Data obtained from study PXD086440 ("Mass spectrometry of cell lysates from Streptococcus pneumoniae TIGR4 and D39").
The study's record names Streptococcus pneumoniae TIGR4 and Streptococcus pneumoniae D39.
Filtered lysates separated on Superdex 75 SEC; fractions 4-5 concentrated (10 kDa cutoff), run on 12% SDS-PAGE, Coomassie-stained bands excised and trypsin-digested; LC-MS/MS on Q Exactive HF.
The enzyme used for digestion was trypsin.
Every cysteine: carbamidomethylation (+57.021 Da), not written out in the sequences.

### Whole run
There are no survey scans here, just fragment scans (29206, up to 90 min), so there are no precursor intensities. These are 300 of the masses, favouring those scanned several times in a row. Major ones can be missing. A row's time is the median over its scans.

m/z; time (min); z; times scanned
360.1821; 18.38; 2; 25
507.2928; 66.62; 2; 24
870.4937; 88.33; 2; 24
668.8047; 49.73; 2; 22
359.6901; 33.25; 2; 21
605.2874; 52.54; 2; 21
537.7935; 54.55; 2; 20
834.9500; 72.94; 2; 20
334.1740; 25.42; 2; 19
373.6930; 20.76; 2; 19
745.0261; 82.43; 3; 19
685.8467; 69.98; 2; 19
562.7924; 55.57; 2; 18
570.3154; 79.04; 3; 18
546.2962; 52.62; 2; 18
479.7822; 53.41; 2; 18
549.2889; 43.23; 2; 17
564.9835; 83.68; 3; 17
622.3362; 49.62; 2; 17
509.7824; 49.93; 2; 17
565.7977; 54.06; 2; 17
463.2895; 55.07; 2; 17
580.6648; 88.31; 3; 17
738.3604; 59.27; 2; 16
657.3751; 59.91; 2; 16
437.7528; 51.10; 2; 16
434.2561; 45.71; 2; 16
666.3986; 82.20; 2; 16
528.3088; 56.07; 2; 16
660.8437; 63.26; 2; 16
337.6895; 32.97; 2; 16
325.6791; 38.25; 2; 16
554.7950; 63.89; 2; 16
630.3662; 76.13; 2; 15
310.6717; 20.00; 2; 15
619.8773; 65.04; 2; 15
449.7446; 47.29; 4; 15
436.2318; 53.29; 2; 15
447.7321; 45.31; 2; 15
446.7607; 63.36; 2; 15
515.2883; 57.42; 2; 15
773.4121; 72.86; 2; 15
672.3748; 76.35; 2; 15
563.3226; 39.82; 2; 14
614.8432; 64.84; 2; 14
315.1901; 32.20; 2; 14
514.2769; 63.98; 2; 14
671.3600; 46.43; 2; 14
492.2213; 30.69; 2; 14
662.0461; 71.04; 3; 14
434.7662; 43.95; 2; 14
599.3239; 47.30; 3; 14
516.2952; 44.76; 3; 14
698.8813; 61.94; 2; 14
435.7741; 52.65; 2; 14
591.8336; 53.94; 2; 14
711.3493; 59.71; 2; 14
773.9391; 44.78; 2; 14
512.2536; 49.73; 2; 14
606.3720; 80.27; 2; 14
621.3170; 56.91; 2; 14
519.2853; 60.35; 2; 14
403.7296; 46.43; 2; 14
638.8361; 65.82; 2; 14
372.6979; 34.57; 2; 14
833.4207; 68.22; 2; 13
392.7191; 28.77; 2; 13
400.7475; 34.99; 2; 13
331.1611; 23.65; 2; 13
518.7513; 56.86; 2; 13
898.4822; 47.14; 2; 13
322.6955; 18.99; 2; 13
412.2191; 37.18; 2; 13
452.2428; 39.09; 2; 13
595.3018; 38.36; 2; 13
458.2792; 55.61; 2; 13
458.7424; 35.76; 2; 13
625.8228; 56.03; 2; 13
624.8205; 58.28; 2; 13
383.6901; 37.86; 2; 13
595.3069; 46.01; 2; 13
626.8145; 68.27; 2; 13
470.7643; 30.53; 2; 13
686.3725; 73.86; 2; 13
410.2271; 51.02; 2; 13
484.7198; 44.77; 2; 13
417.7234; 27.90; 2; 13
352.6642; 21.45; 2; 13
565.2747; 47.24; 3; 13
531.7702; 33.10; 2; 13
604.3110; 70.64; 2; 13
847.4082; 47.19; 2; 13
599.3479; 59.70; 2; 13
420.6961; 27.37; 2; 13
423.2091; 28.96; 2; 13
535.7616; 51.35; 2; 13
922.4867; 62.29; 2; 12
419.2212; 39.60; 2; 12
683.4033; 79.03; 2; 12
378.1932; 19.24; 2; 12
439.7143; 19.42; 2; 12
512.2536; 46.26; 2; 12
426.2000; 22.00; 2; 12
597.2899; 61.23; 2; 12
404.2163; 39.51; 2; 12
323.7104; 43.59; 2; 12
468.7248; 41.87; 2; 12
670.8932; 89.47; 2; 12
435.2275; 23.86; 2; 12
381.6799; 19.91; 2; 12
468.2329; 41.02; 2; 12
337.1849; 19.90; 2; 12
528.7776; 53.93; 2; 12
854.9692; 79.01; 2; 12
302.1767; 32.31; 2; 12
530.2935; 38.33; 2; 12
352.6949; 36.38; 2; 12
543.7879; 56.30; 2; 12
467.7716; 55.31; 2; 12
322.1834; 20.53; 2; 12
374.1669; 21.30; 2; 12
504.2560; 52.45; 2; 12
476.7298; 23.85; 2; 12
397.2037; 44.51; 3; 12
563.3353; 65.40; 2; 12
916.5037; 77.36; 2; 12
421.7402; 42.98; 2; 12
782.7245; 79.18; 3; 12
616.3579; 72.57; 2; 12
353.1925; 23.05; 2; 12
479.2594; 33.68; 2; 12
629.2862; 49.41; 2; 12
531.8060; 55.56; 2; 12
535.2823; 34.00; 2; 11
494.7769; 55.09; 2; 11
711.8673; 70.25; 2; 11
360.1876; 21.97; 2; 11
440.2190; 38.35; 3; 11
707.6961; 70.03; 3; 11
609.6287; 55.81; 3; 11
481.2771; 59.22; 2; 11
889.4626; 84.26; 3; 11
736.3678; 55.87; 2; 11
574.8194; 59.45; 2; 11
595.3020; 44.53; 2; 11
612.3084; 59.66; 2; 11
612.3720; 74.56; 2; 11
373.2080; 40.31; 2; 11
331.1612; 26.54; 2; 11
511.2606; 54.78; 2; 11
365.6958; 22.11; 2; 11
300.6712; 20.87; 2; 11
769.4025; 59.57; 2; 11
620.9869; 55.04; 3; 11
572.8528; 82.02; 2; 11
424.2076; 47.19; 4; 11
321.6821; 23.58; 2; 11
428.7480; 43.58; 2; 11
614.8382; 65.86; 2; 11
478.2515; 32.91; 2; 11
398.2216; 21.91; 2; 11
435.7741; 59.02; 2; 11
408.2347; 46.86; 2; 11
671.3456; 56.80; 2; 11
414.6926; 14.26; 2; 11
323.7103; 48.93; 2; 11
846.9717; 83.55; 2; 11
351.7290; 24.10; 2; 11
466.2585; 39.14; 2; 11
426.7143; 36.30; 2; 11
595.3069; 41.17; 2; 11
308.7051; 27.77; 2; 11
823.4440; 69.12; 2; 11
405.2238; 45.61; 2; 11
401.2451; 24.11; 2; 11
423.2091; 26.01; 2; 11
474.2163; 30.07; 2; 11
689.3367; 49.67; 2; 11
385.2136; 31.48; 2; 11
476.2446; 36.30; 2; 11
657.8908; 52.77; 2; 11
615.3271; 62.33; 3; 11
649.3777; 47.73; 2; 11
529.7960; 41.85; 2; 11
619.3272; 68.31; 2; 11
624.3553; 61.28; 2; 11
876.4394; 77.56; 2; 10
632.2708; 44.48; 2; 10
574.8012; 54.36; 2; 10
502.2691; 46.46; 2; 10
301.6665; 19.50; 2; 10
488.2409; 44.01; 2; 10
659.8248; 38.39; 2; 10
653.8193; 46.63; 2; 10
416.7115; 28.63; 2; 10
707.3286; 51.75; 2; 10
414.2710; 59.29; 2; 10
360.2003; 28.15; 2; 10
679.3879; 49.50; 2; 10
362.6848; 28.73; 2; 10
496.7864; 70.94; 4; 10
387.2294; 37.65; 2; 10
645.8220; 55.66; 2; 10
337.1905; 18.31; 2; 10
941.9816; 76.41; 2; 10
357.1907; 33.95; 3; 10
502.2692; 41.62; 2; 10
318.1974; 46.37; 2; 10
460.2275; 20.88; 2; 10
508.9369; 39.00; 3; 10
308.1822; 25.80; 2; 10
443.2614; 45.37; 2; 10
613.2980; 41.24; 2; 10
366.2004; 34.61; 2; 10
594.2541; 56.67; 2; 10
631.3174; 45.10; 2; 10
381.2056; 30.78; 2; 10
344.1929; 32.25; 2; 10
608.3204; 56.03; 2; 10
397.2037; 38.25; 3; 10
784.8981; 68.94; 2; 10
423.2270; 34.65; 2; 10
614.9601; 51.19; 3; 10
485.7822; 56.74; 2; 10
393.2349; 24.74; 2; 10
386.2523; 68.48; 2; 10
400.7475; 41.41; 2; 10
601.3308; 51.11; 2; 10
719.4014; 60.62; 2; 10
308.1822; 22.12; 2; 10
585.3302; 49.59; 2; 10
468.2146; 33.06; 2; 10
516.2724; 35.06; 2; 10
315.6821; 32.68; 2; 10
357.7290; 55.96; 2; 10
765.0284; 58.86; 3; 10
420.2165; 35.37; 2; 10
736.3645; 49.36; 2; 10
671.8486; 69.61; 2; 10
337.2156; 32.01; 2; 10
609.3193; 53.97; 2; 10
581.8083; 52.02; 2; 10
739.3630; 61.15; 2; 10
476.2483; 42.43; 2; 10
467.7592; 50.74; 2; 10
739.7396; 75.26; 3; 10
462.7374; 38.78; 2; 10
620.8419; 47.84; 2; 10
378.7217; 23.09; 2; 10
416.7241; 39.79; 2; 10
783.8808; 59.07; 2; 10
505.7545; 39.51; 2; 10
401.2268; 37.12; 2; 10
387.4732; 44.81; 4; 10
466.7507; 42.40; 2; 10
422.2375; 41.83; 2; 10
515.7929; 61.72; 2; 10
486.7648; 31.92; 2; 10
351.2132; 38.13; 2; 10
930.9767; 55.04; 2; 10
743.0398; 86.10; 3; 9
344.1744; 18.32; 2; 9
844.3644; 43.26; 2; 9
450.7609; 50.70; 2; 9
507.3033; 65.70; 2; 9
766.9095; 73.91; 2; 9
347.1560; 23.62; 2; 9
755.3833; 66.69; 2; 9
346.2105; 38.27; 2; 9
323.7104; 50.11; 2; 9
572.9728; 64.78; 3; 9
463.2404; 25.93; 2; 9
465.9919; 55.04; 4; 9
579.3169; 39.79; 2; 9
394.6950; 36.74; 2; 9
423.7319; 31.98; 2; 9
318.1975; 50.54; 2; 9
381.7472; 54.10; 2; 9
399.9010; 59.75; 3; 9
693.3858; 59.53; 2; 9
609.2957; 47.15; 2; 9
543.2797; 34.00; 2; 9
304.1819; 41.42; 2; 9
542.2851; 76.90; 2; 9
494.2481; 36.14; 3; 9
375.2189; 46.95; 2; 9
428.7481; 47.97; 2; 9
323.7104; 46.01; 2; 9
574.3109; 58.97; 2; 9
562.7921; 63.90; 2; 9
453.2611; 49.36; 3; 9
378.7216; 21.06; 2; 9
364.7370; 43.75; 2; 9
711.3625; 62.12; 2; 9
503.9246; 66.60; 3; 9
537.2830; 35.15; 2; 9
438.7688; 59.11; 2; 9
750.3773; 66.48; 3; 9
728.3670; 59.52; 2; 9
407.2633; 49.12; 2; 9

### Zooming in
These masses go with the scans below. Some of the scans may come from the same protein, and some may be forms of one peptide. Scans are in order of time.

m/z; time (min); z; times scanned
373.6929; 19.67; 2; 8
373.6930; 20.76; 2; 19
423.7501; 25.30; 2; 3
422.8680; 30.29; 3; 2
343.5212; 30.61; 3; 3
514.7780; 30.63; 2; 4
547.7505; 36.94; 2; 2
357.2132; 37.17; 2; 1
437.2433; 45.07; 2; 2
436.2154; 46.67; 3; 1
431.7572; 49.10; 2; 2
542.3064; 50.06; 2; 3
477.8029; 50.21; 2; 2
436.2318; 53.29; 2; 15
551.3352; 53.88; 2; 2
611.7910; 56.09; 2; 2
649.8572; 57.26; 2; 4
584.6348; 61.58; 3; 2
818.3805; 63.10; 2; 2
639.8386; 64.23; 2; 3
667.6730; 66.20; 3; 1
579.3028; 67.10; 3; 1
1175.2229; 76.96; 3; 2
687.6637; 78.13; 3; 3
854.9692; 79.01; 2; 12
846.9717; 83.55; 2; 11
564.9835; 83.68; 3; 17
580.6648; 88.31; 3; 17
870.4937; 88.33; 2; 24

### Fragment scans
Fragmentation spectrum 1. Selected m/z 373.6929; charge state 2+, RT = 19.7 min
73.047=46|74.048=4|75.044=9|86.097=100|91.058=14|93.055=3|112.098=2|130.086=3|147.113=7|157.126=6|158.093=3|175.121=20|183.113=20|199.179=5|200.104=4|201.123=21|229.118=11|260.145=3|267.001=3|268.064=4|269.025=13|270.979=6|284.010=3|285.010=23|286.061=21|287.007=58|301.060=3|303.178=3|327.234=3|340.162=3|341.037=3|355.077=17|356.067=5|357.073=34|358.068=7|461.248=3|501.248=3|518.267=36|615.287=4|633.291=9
ID: LDGSAQR [very high]
Protein: Glyceraldehyde-3-phosphate dehydrogenase (gap, A0A0H2ZNS0)
Interpreted peaks: {"y(1)": 175.121, "y(2)": 303.178, "y(4)": 461.248, "y(5)": 518.267, "y(6)": 633.291, "b(2)": 229.118, "y(1)-NH3": 158.093, "y(5)-NH3": 501.248, "y(6)-H2O": 615.287, "a(2)": 201.123, "L/I immonium": 86.097}

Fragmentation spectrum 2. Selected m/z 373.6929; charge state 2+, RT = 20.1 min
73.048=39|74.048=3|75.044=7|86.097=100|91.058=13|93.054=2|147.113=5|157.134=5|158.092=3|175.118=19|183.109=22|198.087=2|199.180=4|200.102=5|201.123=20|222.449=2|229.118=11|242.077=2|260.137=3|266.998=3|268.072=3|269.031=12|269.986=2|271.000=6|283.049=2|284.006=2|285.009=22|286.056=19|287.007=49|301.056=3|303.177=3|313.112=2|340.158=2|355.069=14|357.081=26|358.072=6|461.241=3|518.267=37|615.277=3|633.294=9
Same precursor as scan 1 and at about the same time. The peaks in common include scan 1's b(2), y(1), y(2), y(4), y(5) and y(6).
ID: LDGSAQR [very high]
Protein: Glyceraldehyde-3-phosphate dehydrogenase (gap, A0A0H2ZNS0)
Interpreted peaks: {"y(1)": 175.118, "y(2)": 303.177, "y(4)": 461.241, "y(5)": 518.267, "y(6)": 633.294, "b(2)": 229.118, "y(1)-NH3": 158.092, "y(6)-H2O": 615.277, "a(2)": 201.123, "int AQ": 200.102, "L/I immonium": 86.097}

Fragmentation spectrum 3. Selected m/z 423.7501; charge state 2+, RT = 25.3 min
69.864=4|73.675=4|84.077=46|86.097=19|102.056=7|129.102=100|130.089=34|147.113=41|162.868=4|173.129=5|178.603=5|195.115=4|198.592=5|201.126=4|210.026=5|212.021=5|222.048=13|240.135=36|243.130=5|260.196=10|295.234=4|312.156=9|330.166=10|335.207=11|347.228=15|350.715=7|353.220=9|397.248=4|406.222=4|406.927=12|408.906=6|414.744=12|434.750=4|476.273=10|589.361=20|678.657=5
ID: EKLESIK [high]
Interpreted peaks: {"y(1)": 147.113, "y(2)": 260.196, "y(3)": 347.228, "y(4)": 476.273, "y(5)": 589.361, "y(1)-H2O": 129.102, "y(1)-NH3": 130.089, "y(6)-NH3(2+)": 350.715, "b(2)-H2O": 240.135, "b(3)-H2O": 353.220, "a(1)": 102.056, "p-H2O(2+)": 414.744, "int SI-CO": 173.129, "int SI": 201.126, "int LES-H2O": 312.156, "int LES": 330.166, "L/I immonium": 86.097}

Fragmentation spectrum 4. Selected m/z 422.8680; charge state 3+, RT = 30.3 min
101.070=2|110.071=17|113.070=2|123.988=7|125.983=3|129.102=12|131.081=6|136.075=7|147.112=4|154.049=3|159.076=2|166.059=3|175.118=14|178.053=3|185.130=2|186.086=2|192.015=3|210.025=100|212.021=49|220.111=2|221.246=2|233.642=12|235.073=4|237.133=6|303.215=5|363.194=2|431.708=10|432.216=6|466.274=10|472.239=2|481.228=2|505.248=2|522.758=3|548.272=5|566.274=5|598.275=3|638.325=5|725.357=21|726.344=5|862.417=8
ID: ASM(+15.99)VHSGDYKR [very high]
Protein: Large ribosomal subunit protein bL35 (rpmI, Q04KW8)
Interpreted peaks: {"y(1)": 175.118, "y(2)": 303.215, "y(3)": 466.274, "y(3)(2+)": 233.642, "y(5)": 638.325, "y(6)": 725.357, "y(7)": 862.417, "y(7)(2+)": 431.708, "y(10)(2+)": 598.275, "b(2)": 159.076, "y(8)-H2O(2+)": 472.239, "a(2)": 131.081, "H immonium": 110.071, "Y immonium": 136.075}

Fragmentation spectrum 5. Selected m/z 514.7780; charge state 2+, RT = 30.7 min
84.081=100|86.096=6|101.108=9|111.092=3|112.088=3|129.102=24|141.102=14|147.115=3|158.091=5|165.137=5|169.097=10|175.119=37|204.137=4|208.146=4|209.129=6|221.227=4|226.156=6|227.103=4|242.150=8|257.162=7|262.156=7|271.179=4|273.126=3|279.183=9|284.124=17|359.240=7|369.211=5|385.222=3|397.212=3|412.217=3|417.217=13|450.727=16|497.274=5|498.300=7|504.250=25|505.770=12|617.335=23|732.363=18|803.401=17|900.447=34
ID: KPADLSGGQR [very high]
Protein: Sugar ABC transporter, ATP-binding protein (msmK, A0A0H2UQW6)
Interpreted peaks: {"y(1)": 175.119, "y(4)": 417.217, "y(5)": 504.250, "y(6)": 617.335, "y(7)": 732.363, "y(8)": 803.401, "y(9)": 900.447, "y(9)(2+)": 450.727, "b(2)": 226.156, "b(4)": 412.217, "y(1)-NH3": 158.091, "b(2)-H2O": 208.146, "b(2)-NH3": 209.129, "b(3)-H2O": 279.183, "a(1)": 101.108, "p-H2O(2+)": 505.770, "int PA-CO": 141.102, "int PA": 169.097, "int PAD": 284.124, "K-NH3 immonium": 84.081, "L/I immonium": 86.096, "R-NH3 immonium": 112.088}

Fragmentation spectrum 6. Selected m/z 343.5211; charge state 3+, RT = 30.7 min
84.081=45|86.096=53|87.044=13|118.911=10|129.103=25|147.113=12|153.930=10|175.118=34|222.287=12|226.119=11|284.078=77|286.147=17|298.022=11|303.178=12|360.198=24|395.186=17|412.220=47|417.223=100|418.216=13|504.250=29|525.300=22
Same neutral mass as scan 5, in a different charge state and at about the same time. Shared peaks include scan 5's b(4), y(1), y(4) and y(5).
ID: KPADLSGGQR [very high]
Protein: Sugar ABC transporter, ATP-binding protein (msmK, A0A0H2UQW6)
Interpreted peaks: {"y(1)": 175.118, "y(2)": 303.178, "y(3)": 360.198, "y(4)": 417.223, "y(5)": 504.250, "b(4)": 412.220, "b(5)": 525.300, "y(2)-NH3": 286.147, "b(4)-NH3": 395.186, "K-NH3 immonium": 84.081, "L/I immonium": 86.096}

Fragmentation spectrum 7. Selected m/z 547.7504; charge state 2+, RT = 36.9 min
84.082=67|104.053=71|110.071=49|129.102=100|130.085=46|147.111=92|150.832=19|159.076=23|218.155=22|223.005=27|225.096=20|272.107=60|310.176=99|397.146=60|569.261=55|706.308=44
ID: ASMVHSGDYK [very high]
Protein: Large ribosomal subunit protein bL35 (rpmI, Q04KW8)
Interpreted peaks: {"y(1)": 147.111, "y(2)": 310.176, "y(5)": 569.261, "y(6)": 706.308, "b(2)": 159.076, "y(1)-H2O": 129.102, "y(1)-NH3": 130.085, "b(3)-H2O": 272.107, "int HS": 225.096, "int HSGD": 397.146, "K-NH3 immonium": 84.082, "M immonium": 104.053, "H immonium": 110.071}

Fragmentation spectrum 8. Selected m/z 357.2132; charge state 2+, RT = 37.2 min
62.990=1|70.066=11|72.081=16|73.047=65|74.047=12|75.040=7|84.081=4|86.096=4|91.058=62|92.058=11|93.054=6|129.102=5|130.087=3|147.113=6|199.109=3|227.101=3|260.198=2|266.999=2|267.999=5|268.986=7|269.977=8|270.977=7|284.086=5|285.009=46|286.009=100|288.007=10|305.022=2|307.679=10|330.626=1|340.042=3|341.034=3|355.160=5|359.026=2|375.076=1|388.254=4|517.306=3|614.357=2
ID: VPEGALK [high]
Protein: Sugar ABC transporter, ATP-binding protein (msmK, A0A0H2UQW6)
Interpreted peaks: {"y(1)": 147.113, "y(2)": 260.198, "y(4)": 388.254, "y(5)": 517.306, "y(6)": 614.357, "y(6)(2+)": 307.679, "y(1)-H2O": 129.102, "y(1)-NH3": 130.087, "P immonium": 70.066, "V immonium": 72.081, "K-NH3 immonium": 84.081, "L/I immonium": 86.096}

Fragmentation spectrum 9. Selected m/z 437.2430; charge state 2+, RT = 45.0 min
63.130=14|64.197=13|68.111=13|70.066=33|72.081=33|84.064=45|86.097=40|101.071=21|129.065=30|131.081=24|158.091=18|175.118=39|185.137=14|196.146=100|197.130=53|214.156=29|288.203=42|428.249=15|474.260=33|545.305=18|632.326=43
ID: QISAGELR [very high]
Protein: Large ribosomal subunit protein uL13 (rplM, A0A0H2ZMT8)
Interpreted peaks: {"y(1)": 175.118, "y(2)": 288.203, "y(4)": 474.260, "y(5)": 545.305, "y(6)": 632.326, "y(1)-NH3": 158.091, "a(1)": 101.071, "a(2)": 214.156, "int AG": 129.065, "L/I immonium": 86.097}

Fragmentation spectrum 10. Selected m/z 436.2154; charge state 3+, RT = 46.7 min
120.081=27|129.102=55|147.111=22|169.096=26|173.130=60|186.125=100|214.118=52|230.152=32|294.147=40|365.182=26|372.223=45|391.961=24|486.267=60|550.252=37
ID: NVTVDEVNAAM(+15.99)K [high]
Protein: Glyceraldehyde-3-phosphate dehydrogenase (gap, A0A0H2ZNS0)
Interpreted peaks: {"y(1)": 147.111, "y(2)": 294.147, "y(3)": 365.182, "b(2)": 214.118, "y(1)-H2O": 129.102, "y(2)-CH4SO": 230.152, "y(4)-CH4SO": 372.223, "y(5)-CH4SO": 486.267, "a(2)": 186.125}

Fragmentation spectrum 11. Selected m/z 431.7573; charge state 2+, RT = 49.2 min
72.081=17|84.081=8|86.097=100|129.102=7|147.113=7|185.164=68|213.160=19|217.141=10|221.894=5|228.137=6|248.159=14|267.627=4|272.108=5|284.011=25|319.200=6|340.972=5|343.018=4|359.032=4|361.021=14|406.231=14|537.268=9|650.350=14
ID: IVIMSATK [very high]
Protein: Sugar ABC transporter, ATP-binding protein (msmK, A0A0H2UQW6)
Interpreted peaks: {"y(1)": 147.113, "y(2)": 248.159, "y(3)": 319.200, "y(4)": 406.231, "y(5)": 537.268, "y(6)": 650.350, "b(2)": 213.160, "y(1)-H2O": 129.102, "a(2)": 185.164, "V immonium": 72.081, "K-NH3 immonium": 84.081, "L/I immonium": 86.097}

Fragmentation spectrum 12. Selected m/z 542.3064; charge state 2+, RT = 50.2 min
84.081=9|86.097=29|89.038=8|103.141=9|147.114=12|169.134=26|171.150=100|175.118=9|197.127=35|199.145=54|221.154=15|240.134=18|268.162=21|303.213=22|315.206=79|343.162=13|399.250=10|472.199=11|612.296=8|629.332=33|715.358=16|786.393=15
ID: VVVAGDDLPAK [very high]
Protein: a variant or close relative of Holliday junction branch migration complex subunit RuvA (ruvA, Q04MQ9)
Interpreted peaks: {"y(1)": 147.114, "y(3)": 315.206, "y(7)": 715.358, "y(8)": 786.393, "b(2)": 199.145, "a(2)": 171.150, "int VAGD": 343.162, "K-NH3 immonium": 84.081, "L/I immonium": 86.097}

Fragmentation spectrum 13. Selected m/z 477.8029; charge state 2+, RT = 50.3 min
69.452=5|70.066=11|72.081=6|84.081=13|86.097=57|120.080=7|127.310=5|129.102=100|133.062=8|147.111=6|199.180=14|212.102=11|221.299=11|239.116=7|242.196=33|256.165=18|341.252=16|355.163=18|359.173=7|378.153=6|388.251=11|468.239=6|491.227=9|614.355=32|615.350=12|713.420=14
Relative to scan 8, the neutral mass is about 241.18 Da heavier. Recurring here: that scan's y(1), y(4) and y(6).
ID: LKVPEGALK [very high]
Protein: Sugar ABC transporter, ATP-binding protein (msmK, A0A0H2UQW6)
Interpreted peaks: {"y(1)": 147.111, "y(4)": 388.251, "y(6)": 614.355, "y(7)": 713.420, "b(3)": 341.252, "y(1)-H2O": 129.102, "int PEGAL": 468.239, "P immonium": 70.066, "V immonium": 72.081, "K-NH3 immonium": 84.081, "L/I immonium": 86.097}

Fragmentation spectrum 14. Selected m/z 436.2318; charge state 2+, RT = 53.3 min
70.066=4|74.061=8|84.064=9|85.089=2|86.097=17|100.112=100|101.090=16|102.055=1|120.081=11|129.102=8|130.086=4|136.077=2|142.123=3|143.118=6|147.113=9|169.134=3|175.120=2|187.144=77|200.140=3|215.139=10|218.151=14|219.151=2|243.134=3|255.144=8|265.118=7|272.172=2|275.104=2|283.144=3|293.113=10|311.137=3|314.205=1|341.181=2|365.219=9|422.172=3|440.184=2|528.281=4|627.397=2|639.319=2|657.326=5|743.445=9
ID: TLEYFAK [very high]
Protein: Glyceraldehyde-3-phosphate dehydrogenase (gap, A0A0H2ZNS0)
Interpreted peaks: {"y(1)": 147.113, "y(2)": 218.151, "y(3)": 365.219, "y(4)": 528.281, "y(5)": 657.326, "b(2)": 215.139, "y(1)-H2O": 129.102, "y(1)-NH3": 130.086, "y(2)-H2O": 200.140, "y(5)-H2O": 639.319, "a(1)": 74.061, "a(2)": 187.144, "int LE": 243.134, "int EY-CO": 265.118, "int EY-H2O": 275.104, "int YF-CO": 283.144, "int EY": 293.113, "int YF": 311.137, "int EYF-H2O": 422.172, "int EYF": 440.184, "L/I immonium": 86.097, "E immonium": 102.055, "F immonium": 120.081, "Y immonium": 136.077}

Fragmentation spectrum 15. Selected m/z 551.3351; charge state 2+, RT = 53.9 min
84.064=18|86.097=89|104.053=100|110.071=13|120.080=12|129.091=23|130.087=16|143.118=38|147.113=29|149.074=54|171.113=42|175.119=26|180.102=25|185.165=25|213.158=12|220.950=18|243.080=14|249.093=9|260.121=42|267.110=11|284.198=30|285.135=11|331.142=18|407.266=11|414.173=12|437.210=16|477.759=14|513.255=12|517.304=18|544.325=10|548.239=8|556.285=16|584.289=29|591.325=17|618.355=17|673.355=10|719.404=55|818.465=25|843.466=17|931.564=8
ID: AVIVTTGTALR [very high]
Protein: tRNA uridine 5-carboxymethylaminomethyl modification enzyme MnmG (mnmG, Q04MU9)
Interpreted peaks: {"y(1)": 175.119, "y(5)": 517.304, "y(6)": 618.355, "y(7)": 719.404, "y(8)": 818.465, "y(9)": 931.564, "b(2)": 171.113, "b(3)": 284.198, "a(2)": 143.118, "L/I immonium": 86.097}

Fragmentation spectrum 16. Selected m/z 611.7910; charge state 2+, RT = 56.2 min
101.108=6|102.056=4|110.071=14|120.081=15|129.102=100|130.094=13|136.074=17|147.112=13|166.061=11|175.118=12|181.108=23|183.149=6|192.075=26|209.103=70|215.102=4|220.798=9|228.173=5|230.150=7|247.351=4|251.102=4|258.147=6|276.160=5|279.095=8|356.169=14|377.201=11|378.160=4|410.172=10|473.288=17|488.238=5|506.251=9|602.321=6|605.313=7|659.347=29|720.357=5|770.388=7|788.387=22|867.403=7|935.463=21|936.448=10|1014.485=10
ID: AHFFDVETEK [very high]
Protein: Sugar ABC transporter, ATP-binding protein (msmK, A0A0H2UQW6)
Interpreted peaks: {"y(1)": 147.112, "y(2)": 276.160, "y(3)": 377.201, "y(4)": 506.251, "y(5)": 605.313, "y(7)": 867.403, "y(8)": 1014.485, "b(2)": 209.103, "b(3)": 356.169, "y(1)-H2O": 129.102, "y(2)-H2O": 258.147, "y(4)-H2O": 488.238, "a(2)": 181.108, "int FFD": 410.172, "K immonium": 101.108, "E immonium": 102.056, "H immonium": 110.071, "F immonium": 120.081}

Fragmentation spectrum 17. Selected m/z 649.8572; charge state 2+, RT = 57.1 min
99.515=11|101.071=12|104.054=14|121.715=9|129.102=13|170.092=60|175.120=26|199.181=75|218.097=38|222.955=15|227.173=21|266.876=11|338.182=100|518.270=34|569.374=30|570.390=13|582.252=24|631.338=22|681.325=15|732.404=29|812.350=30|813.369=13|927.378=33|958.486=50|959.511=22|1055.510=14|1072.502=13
ID: LINPETIGQASR [high]
Protein: tRNA uridine 5-carboxymethylaminomethyl modification enzyme MnmG (mnmG, Q04MU9)
Interpreted peaks: {"y(1)": 175.120, "y(5)": 518.270, "y(7)": 732.404, "b(2)": 227.173, "y(10)-NH3": 1055.510, "a(2)": 199.181, "Q immonium": 101.071}

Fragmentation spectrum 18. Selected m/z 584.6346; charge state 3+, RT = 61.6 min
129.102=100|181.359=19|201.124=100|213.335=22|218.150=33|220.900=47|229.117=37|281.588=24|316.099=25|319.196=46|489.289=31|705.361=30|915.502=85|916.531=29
ID: VEEM(+15.99)GFKPLTDAVTAK [high]
Protein: tRNA uridine 5-carboxymethylaminomethyl modification enzyme MnmG (mnmG, Q04MU9)
Interpreted peaks: {"y(2)": 218.150, "y(3)": 319.196, "y(9)": 915.502, "b(2)": 229.117, "y(1)-H2O": 129.102, "a(2)": 201.124}

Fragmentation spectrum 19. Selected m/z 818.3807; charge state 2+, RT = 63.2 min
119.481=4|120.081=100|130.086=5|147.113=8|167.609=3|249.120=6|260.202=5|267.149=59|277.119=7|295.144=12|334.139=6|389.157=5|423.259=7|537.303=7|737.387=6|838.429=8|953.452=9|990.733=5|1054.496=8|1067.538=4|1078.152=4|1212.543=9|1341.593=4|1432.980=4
ID: FFEGTTDTAENYIK [very high]
Protein: Holliday junction branch migration complex subunit RuvA (ruvA, Q04MQ9)
Interpreted peaks: {"y(1)": 147.113, "y(2)": 260.202, "y(3)": 423.259, "y(4)": 537.303, "y(6)": 737.387, "y(7)": 838.429, "y(8)": 953.452, "y(9)": 1054.496, "y(12)": 1341.593, "b(2)": 295.144, "y(1)-NH3": 130.086, "a(2)": 267.149, "int FE": 277.119, "int FEG": 334.139, "F immonium": 120.081}

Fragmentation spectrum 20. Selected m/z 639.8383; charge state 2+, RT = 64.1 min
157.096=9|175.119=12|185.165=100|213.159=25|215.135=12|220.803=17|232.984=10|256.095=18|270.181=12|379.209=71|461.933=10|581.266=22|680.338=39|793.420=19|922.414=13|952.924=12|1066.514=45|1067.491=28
ID: LVGSEIVSDGFR [very high]
Protein: Sugar ABC transporter, ATP-binding protein (msmK, A0A0H2UQW6)
Interpreted peaks: {"y(1)": 175.119, "y(3)": 379.209, "y(5)": 581.266, "y(6)": 680.338, "y(7)": 793.420, "y(10)": 1066.514, "b(2)": 213.159, "b(3)": 270.181, "a(2)": 185.165, "int VG": 157.096}

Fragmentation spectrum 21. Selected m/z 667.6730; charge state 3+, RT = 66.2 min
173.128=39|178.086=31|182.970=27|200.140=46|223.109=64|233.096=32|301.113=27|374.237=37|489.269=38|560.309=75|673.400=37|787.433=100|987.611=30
ID: YSSGPNHSLASINLADNLK [high]
Protein: tRNA uridine 5-carboxymethylaminomethyl modification enzyme MnmG (mnmG, Q04MU9)
Interpreted peaks: {"y(3)": 374.237, "y(4)": 489.269, "y(5)": 560.309, "y(6)": 673.400, "y(7)": 787.433, "b(2)-H2O": 233.096, "a(2)": 223.109, "int ADN": 301.113}

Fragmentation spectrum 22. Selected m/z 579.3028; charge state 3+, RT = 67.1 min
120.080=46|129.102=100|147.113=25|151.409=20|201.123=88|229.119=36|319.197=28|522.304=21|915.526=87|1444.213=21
ID: VEEMGFKPLTDAVTAK [high]
Protein: tRNA uridine 5-carboxymethylaminomethyl modification enzyme MnmG (mnmG, Q04MU9)
Interpreted peaks: {"y(1)": 147.113, "y(3)": 319.197, "y(9)": 915.526, "y(10)(2+)": 522.304, "b(2)": 229.119, "y(1)-H2O": 129.102, "a(2)": 201.123, "F immonium": 120.080}

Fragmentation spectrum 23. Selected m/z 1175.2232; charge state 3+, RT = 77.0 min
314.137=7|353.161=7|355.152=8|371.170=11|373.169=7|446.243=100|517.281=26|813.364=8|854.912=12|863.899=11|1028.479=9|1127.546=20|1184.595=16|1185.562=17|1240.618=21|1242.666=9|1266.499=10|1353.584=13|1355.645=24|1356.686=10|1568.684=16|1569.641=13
ID: TVVFNTNHDVLDGTETVISGASCTTNCLAPMAK [high]
Protein: Glyceraldehyde-3-phosphate dehydrogenase (gap, A0A0H2ZNS0)
Interpreted peaks: {"y(4)": 446.243, "y(5)": 517.281, "y(12)": 1353.584, "y(15)": 1568.684, "b(9)": 1028.479, "b(10)": 1127.546, "b(11)": 1240.618, "b(12)": 1355.645, "b(15)-NH3(2+)": 813.364, "b(16)-NH3(2+)": 863.899}

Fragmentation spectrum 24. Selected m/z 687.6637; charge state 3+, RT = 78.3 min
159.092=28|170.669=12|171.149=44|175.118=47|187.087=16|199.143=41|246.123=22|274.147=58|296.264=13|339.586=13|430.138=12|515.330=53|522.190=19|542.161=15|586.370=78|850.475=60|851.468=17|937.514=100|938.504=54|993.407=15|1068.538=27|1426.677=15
ID: VVSWYDNEMSYTAQLVR [very high]
Protein: Glyceraldehyde-3-phosphate dehydrogenase (gap, A0A0H2ZNS0)
Interpreted peaks: {"y(1)": 175.118, "y(4)": 515.330, "y(5)": 586.370, "y(7)": 850.475, "y(8)": 937.514, "y(9)": 1068.538, "y(12)": 1426.677, "b(2)": 199.143, "a(2)": 171.149, "W immonium": 159.092}

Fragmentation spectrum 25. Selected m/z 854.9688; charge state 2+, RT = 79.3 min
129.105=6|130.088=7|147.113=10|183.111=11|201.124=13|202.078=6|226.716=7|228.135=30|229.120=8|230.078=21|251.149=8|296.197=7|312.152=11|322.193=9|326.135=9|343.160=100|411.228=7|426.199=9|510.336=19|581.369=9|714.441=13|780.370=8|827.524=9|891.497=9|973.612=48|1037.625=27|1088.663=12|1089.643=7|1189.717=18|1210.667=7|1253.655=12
ID: INDLTDPVM(+15.99)LAHLLK [high]
Protein: Glyceraldehyde-3-phosphate dehydrogenase (gap, A0A0H2ZNS0)
Interpreted peaks: {"y(1)": 147.113, "y(4)": 510.336, "y(5)": 581.369, "y(9)": 1037.625, "b(2)": 228.135, "b(3)": 343.160, "y(1)-NH3": 130.088, "b(3)-NH3": 326.135, "int DL-CO": 201.124, "int DL": 229.120, "int ND": 230.078, "int HL": 251.149}

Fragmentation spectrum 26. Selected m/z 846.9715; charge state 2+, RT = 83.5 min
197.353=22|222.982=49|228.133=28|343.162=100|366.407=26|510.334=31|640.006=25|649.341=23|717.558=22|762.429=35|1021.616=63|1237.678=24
Against scan 25, the neutral mass is about 15.99 Da lighter. Recurring here: scan 25's b(2), b(3) and y(4). Shifted by that mass: scan 25's y(9) to 1021.616.
ID: INDLTDPVMLAHLLK [high]
Protein: Glyceraldehyde-3-phosphate dehydrogenase (gap, A0A0H2ZNS0)
Interpreted peaks: {"y(4)": 510.334, "y(9)": 1021.616, "y(11)": 1237.678, "b(2)": 228.133, "b(3)": 343.162, "int PVMLAH": 649.341}

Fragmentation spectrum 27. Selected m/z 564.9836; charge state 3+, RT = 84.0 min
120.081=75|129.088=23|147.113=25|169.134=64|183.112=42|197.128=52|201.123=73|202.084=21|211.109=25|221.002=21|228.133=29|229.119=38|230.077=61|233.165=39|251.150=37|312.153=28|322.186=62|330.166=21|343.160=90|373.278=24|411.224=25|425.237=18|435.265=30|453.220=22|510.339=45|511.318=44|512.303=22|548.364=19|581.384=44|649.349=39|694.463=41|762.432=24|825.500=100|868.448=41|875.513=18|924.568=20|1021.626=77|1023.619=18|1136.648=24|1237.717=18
Same neutral mass as scan 26, in a different charge state and at about the same time. Recurring here: scan 26's b(2), b(3), y(4) and y(9).
ID: INDLTDPVMLAHLLK [very high]
Protein: Glyceraldehyde-3-phosphate dehydrogenase (gap, A0A0H2ZNS0)
Interpreted peaks: {"y(1)": 147.113, "y(3)": 373.278, "y(4)": 510.339, "y(5)": 581.384, "y(6)": 694.463, "y(7)": 825.500, "y(8)": 924.568, "y(9)": 1021.626, "y(9)(2+)": 511.318, "y(10)": 1136.648, "y(11)": 1237.717, "b(2)": 228.133, "b(3)": 343.160, "b(8)": 868.448, "b(2)-NH3": 211.109, "int PV-CO": 169.134, "int PV": 197.128, "int DL-CO": 201.123, "int ND-CO": 202.084, "int DL": 229.119, "int ND": 230.077, "int HL": 251.150, "int DPV": 312.153, "int LAH": 322.186, "int DLT": 330.166, "int PVMLAH": 649.349}

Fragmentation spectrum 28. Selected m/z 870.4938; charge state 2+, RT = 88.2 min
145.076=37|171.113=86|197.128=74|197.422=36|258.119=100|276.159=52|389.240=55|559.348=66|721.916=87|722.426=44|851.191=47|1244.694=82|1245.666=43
ID: VPTPTGSVTELVAVLEK [high]
Protein: Glyceraldehyde-3-phosphate dehydrogenase (gap, A0A0H2ZNS0)
Interpreted peaks: {"y(2)": 276.159, "y(3)": 389.240, "y(5)": 559.348, "y(12)": 1244.694, "y(14)(2+)": 721.916, "b(2)": 197.128, "int VA": 171.113}

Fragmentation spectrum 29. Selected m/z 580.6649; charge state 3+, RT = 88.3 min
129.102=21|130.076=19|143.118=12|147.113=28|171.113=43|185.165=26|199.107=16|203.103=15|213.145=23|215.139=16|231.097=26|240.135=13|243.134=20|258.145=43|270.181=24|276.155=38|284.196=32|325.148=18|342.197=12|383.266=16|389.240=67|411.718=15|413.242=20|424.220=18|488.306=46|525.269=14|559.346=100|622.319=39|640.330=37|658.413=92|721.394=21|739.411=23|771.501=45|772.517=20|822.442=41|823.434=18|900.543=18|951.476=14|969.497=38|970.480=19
Same neutral mass as scan 28, in a different charge state and at about the same time. Recurring here: scan 28's y(2), y(3) and y(5).
ID: VPTPTGSVTELVAVLEK [very high]
Protein: Glyceraldehyde-3-phosphate dehydrogenase (gap, A0A0H2ZNS0)
Interpreted peaks: {"y(1)": 147.113, "y(2)": 276.155, "y(3)": 389.240, "y(4)": 488.306, "y(5)": 559.346, "y(6)": 658.413, "y(7)": 771.501, "y(8)": 900.543, "b(7)": 640.330, "b(8)": 739.411, "b(10)": 969.497, "y(1)-H2O": 129.102, "y(2)-H2O": 258.145, "b(7)-H2O": 622.319, "b(8)-H2O": 721.394, "b(9)-H2O": 822.442, "b(10)-H2O": 951.476, "a(3)": 270.181, "int VA-CO": 143.118, "int VA": 171.113, "int PT": 199.107, "int TE-CO": 203.103, "int EL-CO": 215.139, "int TE": 231.097, "int EL": 243.134, "int LVA": 284.196, "int LVAV": 383.266, "int ELVA": 413.242}

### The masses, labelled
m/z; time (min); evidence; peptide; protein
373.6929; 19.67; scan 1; LDGSAQR; gap
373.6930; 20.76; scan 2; LDGSAQR; gap
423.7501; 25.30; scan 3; EKLESIK; -
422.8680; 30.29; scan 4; ASM(+15.99)VHSGDYKR; rpmI
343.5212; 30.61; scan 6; KPADLSGGQR; msmK
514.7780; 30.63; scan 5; KPADLSGGQR; msmK
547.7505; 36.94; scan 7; ASMVHSGDYK; rpmI
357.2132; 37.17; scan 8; VPEGALK; msmK
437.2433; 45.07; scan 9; QISAGELR; rplM
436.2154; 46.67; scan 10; NVTVDEVNAAM(+15.99)K; gap
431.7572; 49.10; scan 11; IVIMSATK; msmK
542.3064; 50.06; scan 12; VVVAGDDLPAK; a variant or close relative of ruvA
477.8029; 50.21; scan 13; LKVPEGALK; msmK
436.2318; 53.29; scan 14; TLEYFAK; gap
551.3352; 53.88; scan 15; AVIVTTGTALR; mnmG
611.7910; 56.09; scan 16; AHFFDVETEK; msmK
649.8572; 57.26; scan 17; LINPETIGQASR; mnmG
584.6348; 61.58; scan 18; VEEM(+15.99)GFKPLTDAVTAK; mnmG
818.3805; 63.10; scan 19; FFEGTTDTAENYIK; ruvA
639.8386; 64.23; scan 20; LVGSEIVSDGFR; msmK
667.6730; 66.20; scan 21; YSSGPNHSLASINLADNLK; mnmG
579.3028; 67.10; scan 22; VEEMGFKPLTDAVTAK; mnmG
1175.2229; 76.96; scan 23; TVVFNTNHDVLDGTETVISGASCTTNCLAPMAK; gap
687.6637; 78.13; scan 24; VVSWYDNEMSYTAQLVR; gap
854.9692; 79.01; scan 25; INDLTDPVM(+15.99)LAHLLK; gap
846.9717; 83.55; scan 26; INDLTDPVMLAHLLK; gap
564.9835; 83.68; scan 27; INDLTDPVMLAHLLK; gap
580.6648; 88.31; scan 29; VPTPTGSVTELVAVLEK; gap
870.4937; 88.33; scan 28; VPTPTGSVTELVAVLEK; gap

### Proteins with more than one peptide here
- Scans 1, 2, 10, 14, 23, 24, 25, 26, 27, 28 and 29: 7 peptides of Glyceraldehyde-3-phosphate dehydrogenase (gap, A0A0H2ZNS0). These scans cover residues 32-46, 129-161, 228-263 and 309-332 of its 335 residues.
- Scans 4 and 7: 2 peptides of Large ribosomal subunit protein bL35 (rpmI, Q04KW8). These scans cover residues 47-57 of its 66 residues.
- Scans 5, 6, 8, 11, 13, 16 and 20: 6 peptides of Sugar ABC transporter, ATP-binding protein (msmK, A0A0H2UQW6). These scans cover residues 132-141, 206-213, 258-278 and 364-373 of its 376 residues.
- Scans 12 and 19: 2 peptides of Holliday junction branch migration complex subunit RuvA (ruvA, Q04MQ9) or of its close relatives.
- Scans 15, 17, 18, 21 and 22: 4 peptides of tRNA uridine 5-carboxymethylaminomethyl modification enzyme MnmG (mnmG, Q04MU9). These scans cover residues 152-162, 172-190, 498-513 and 595-606 of its 637 residues.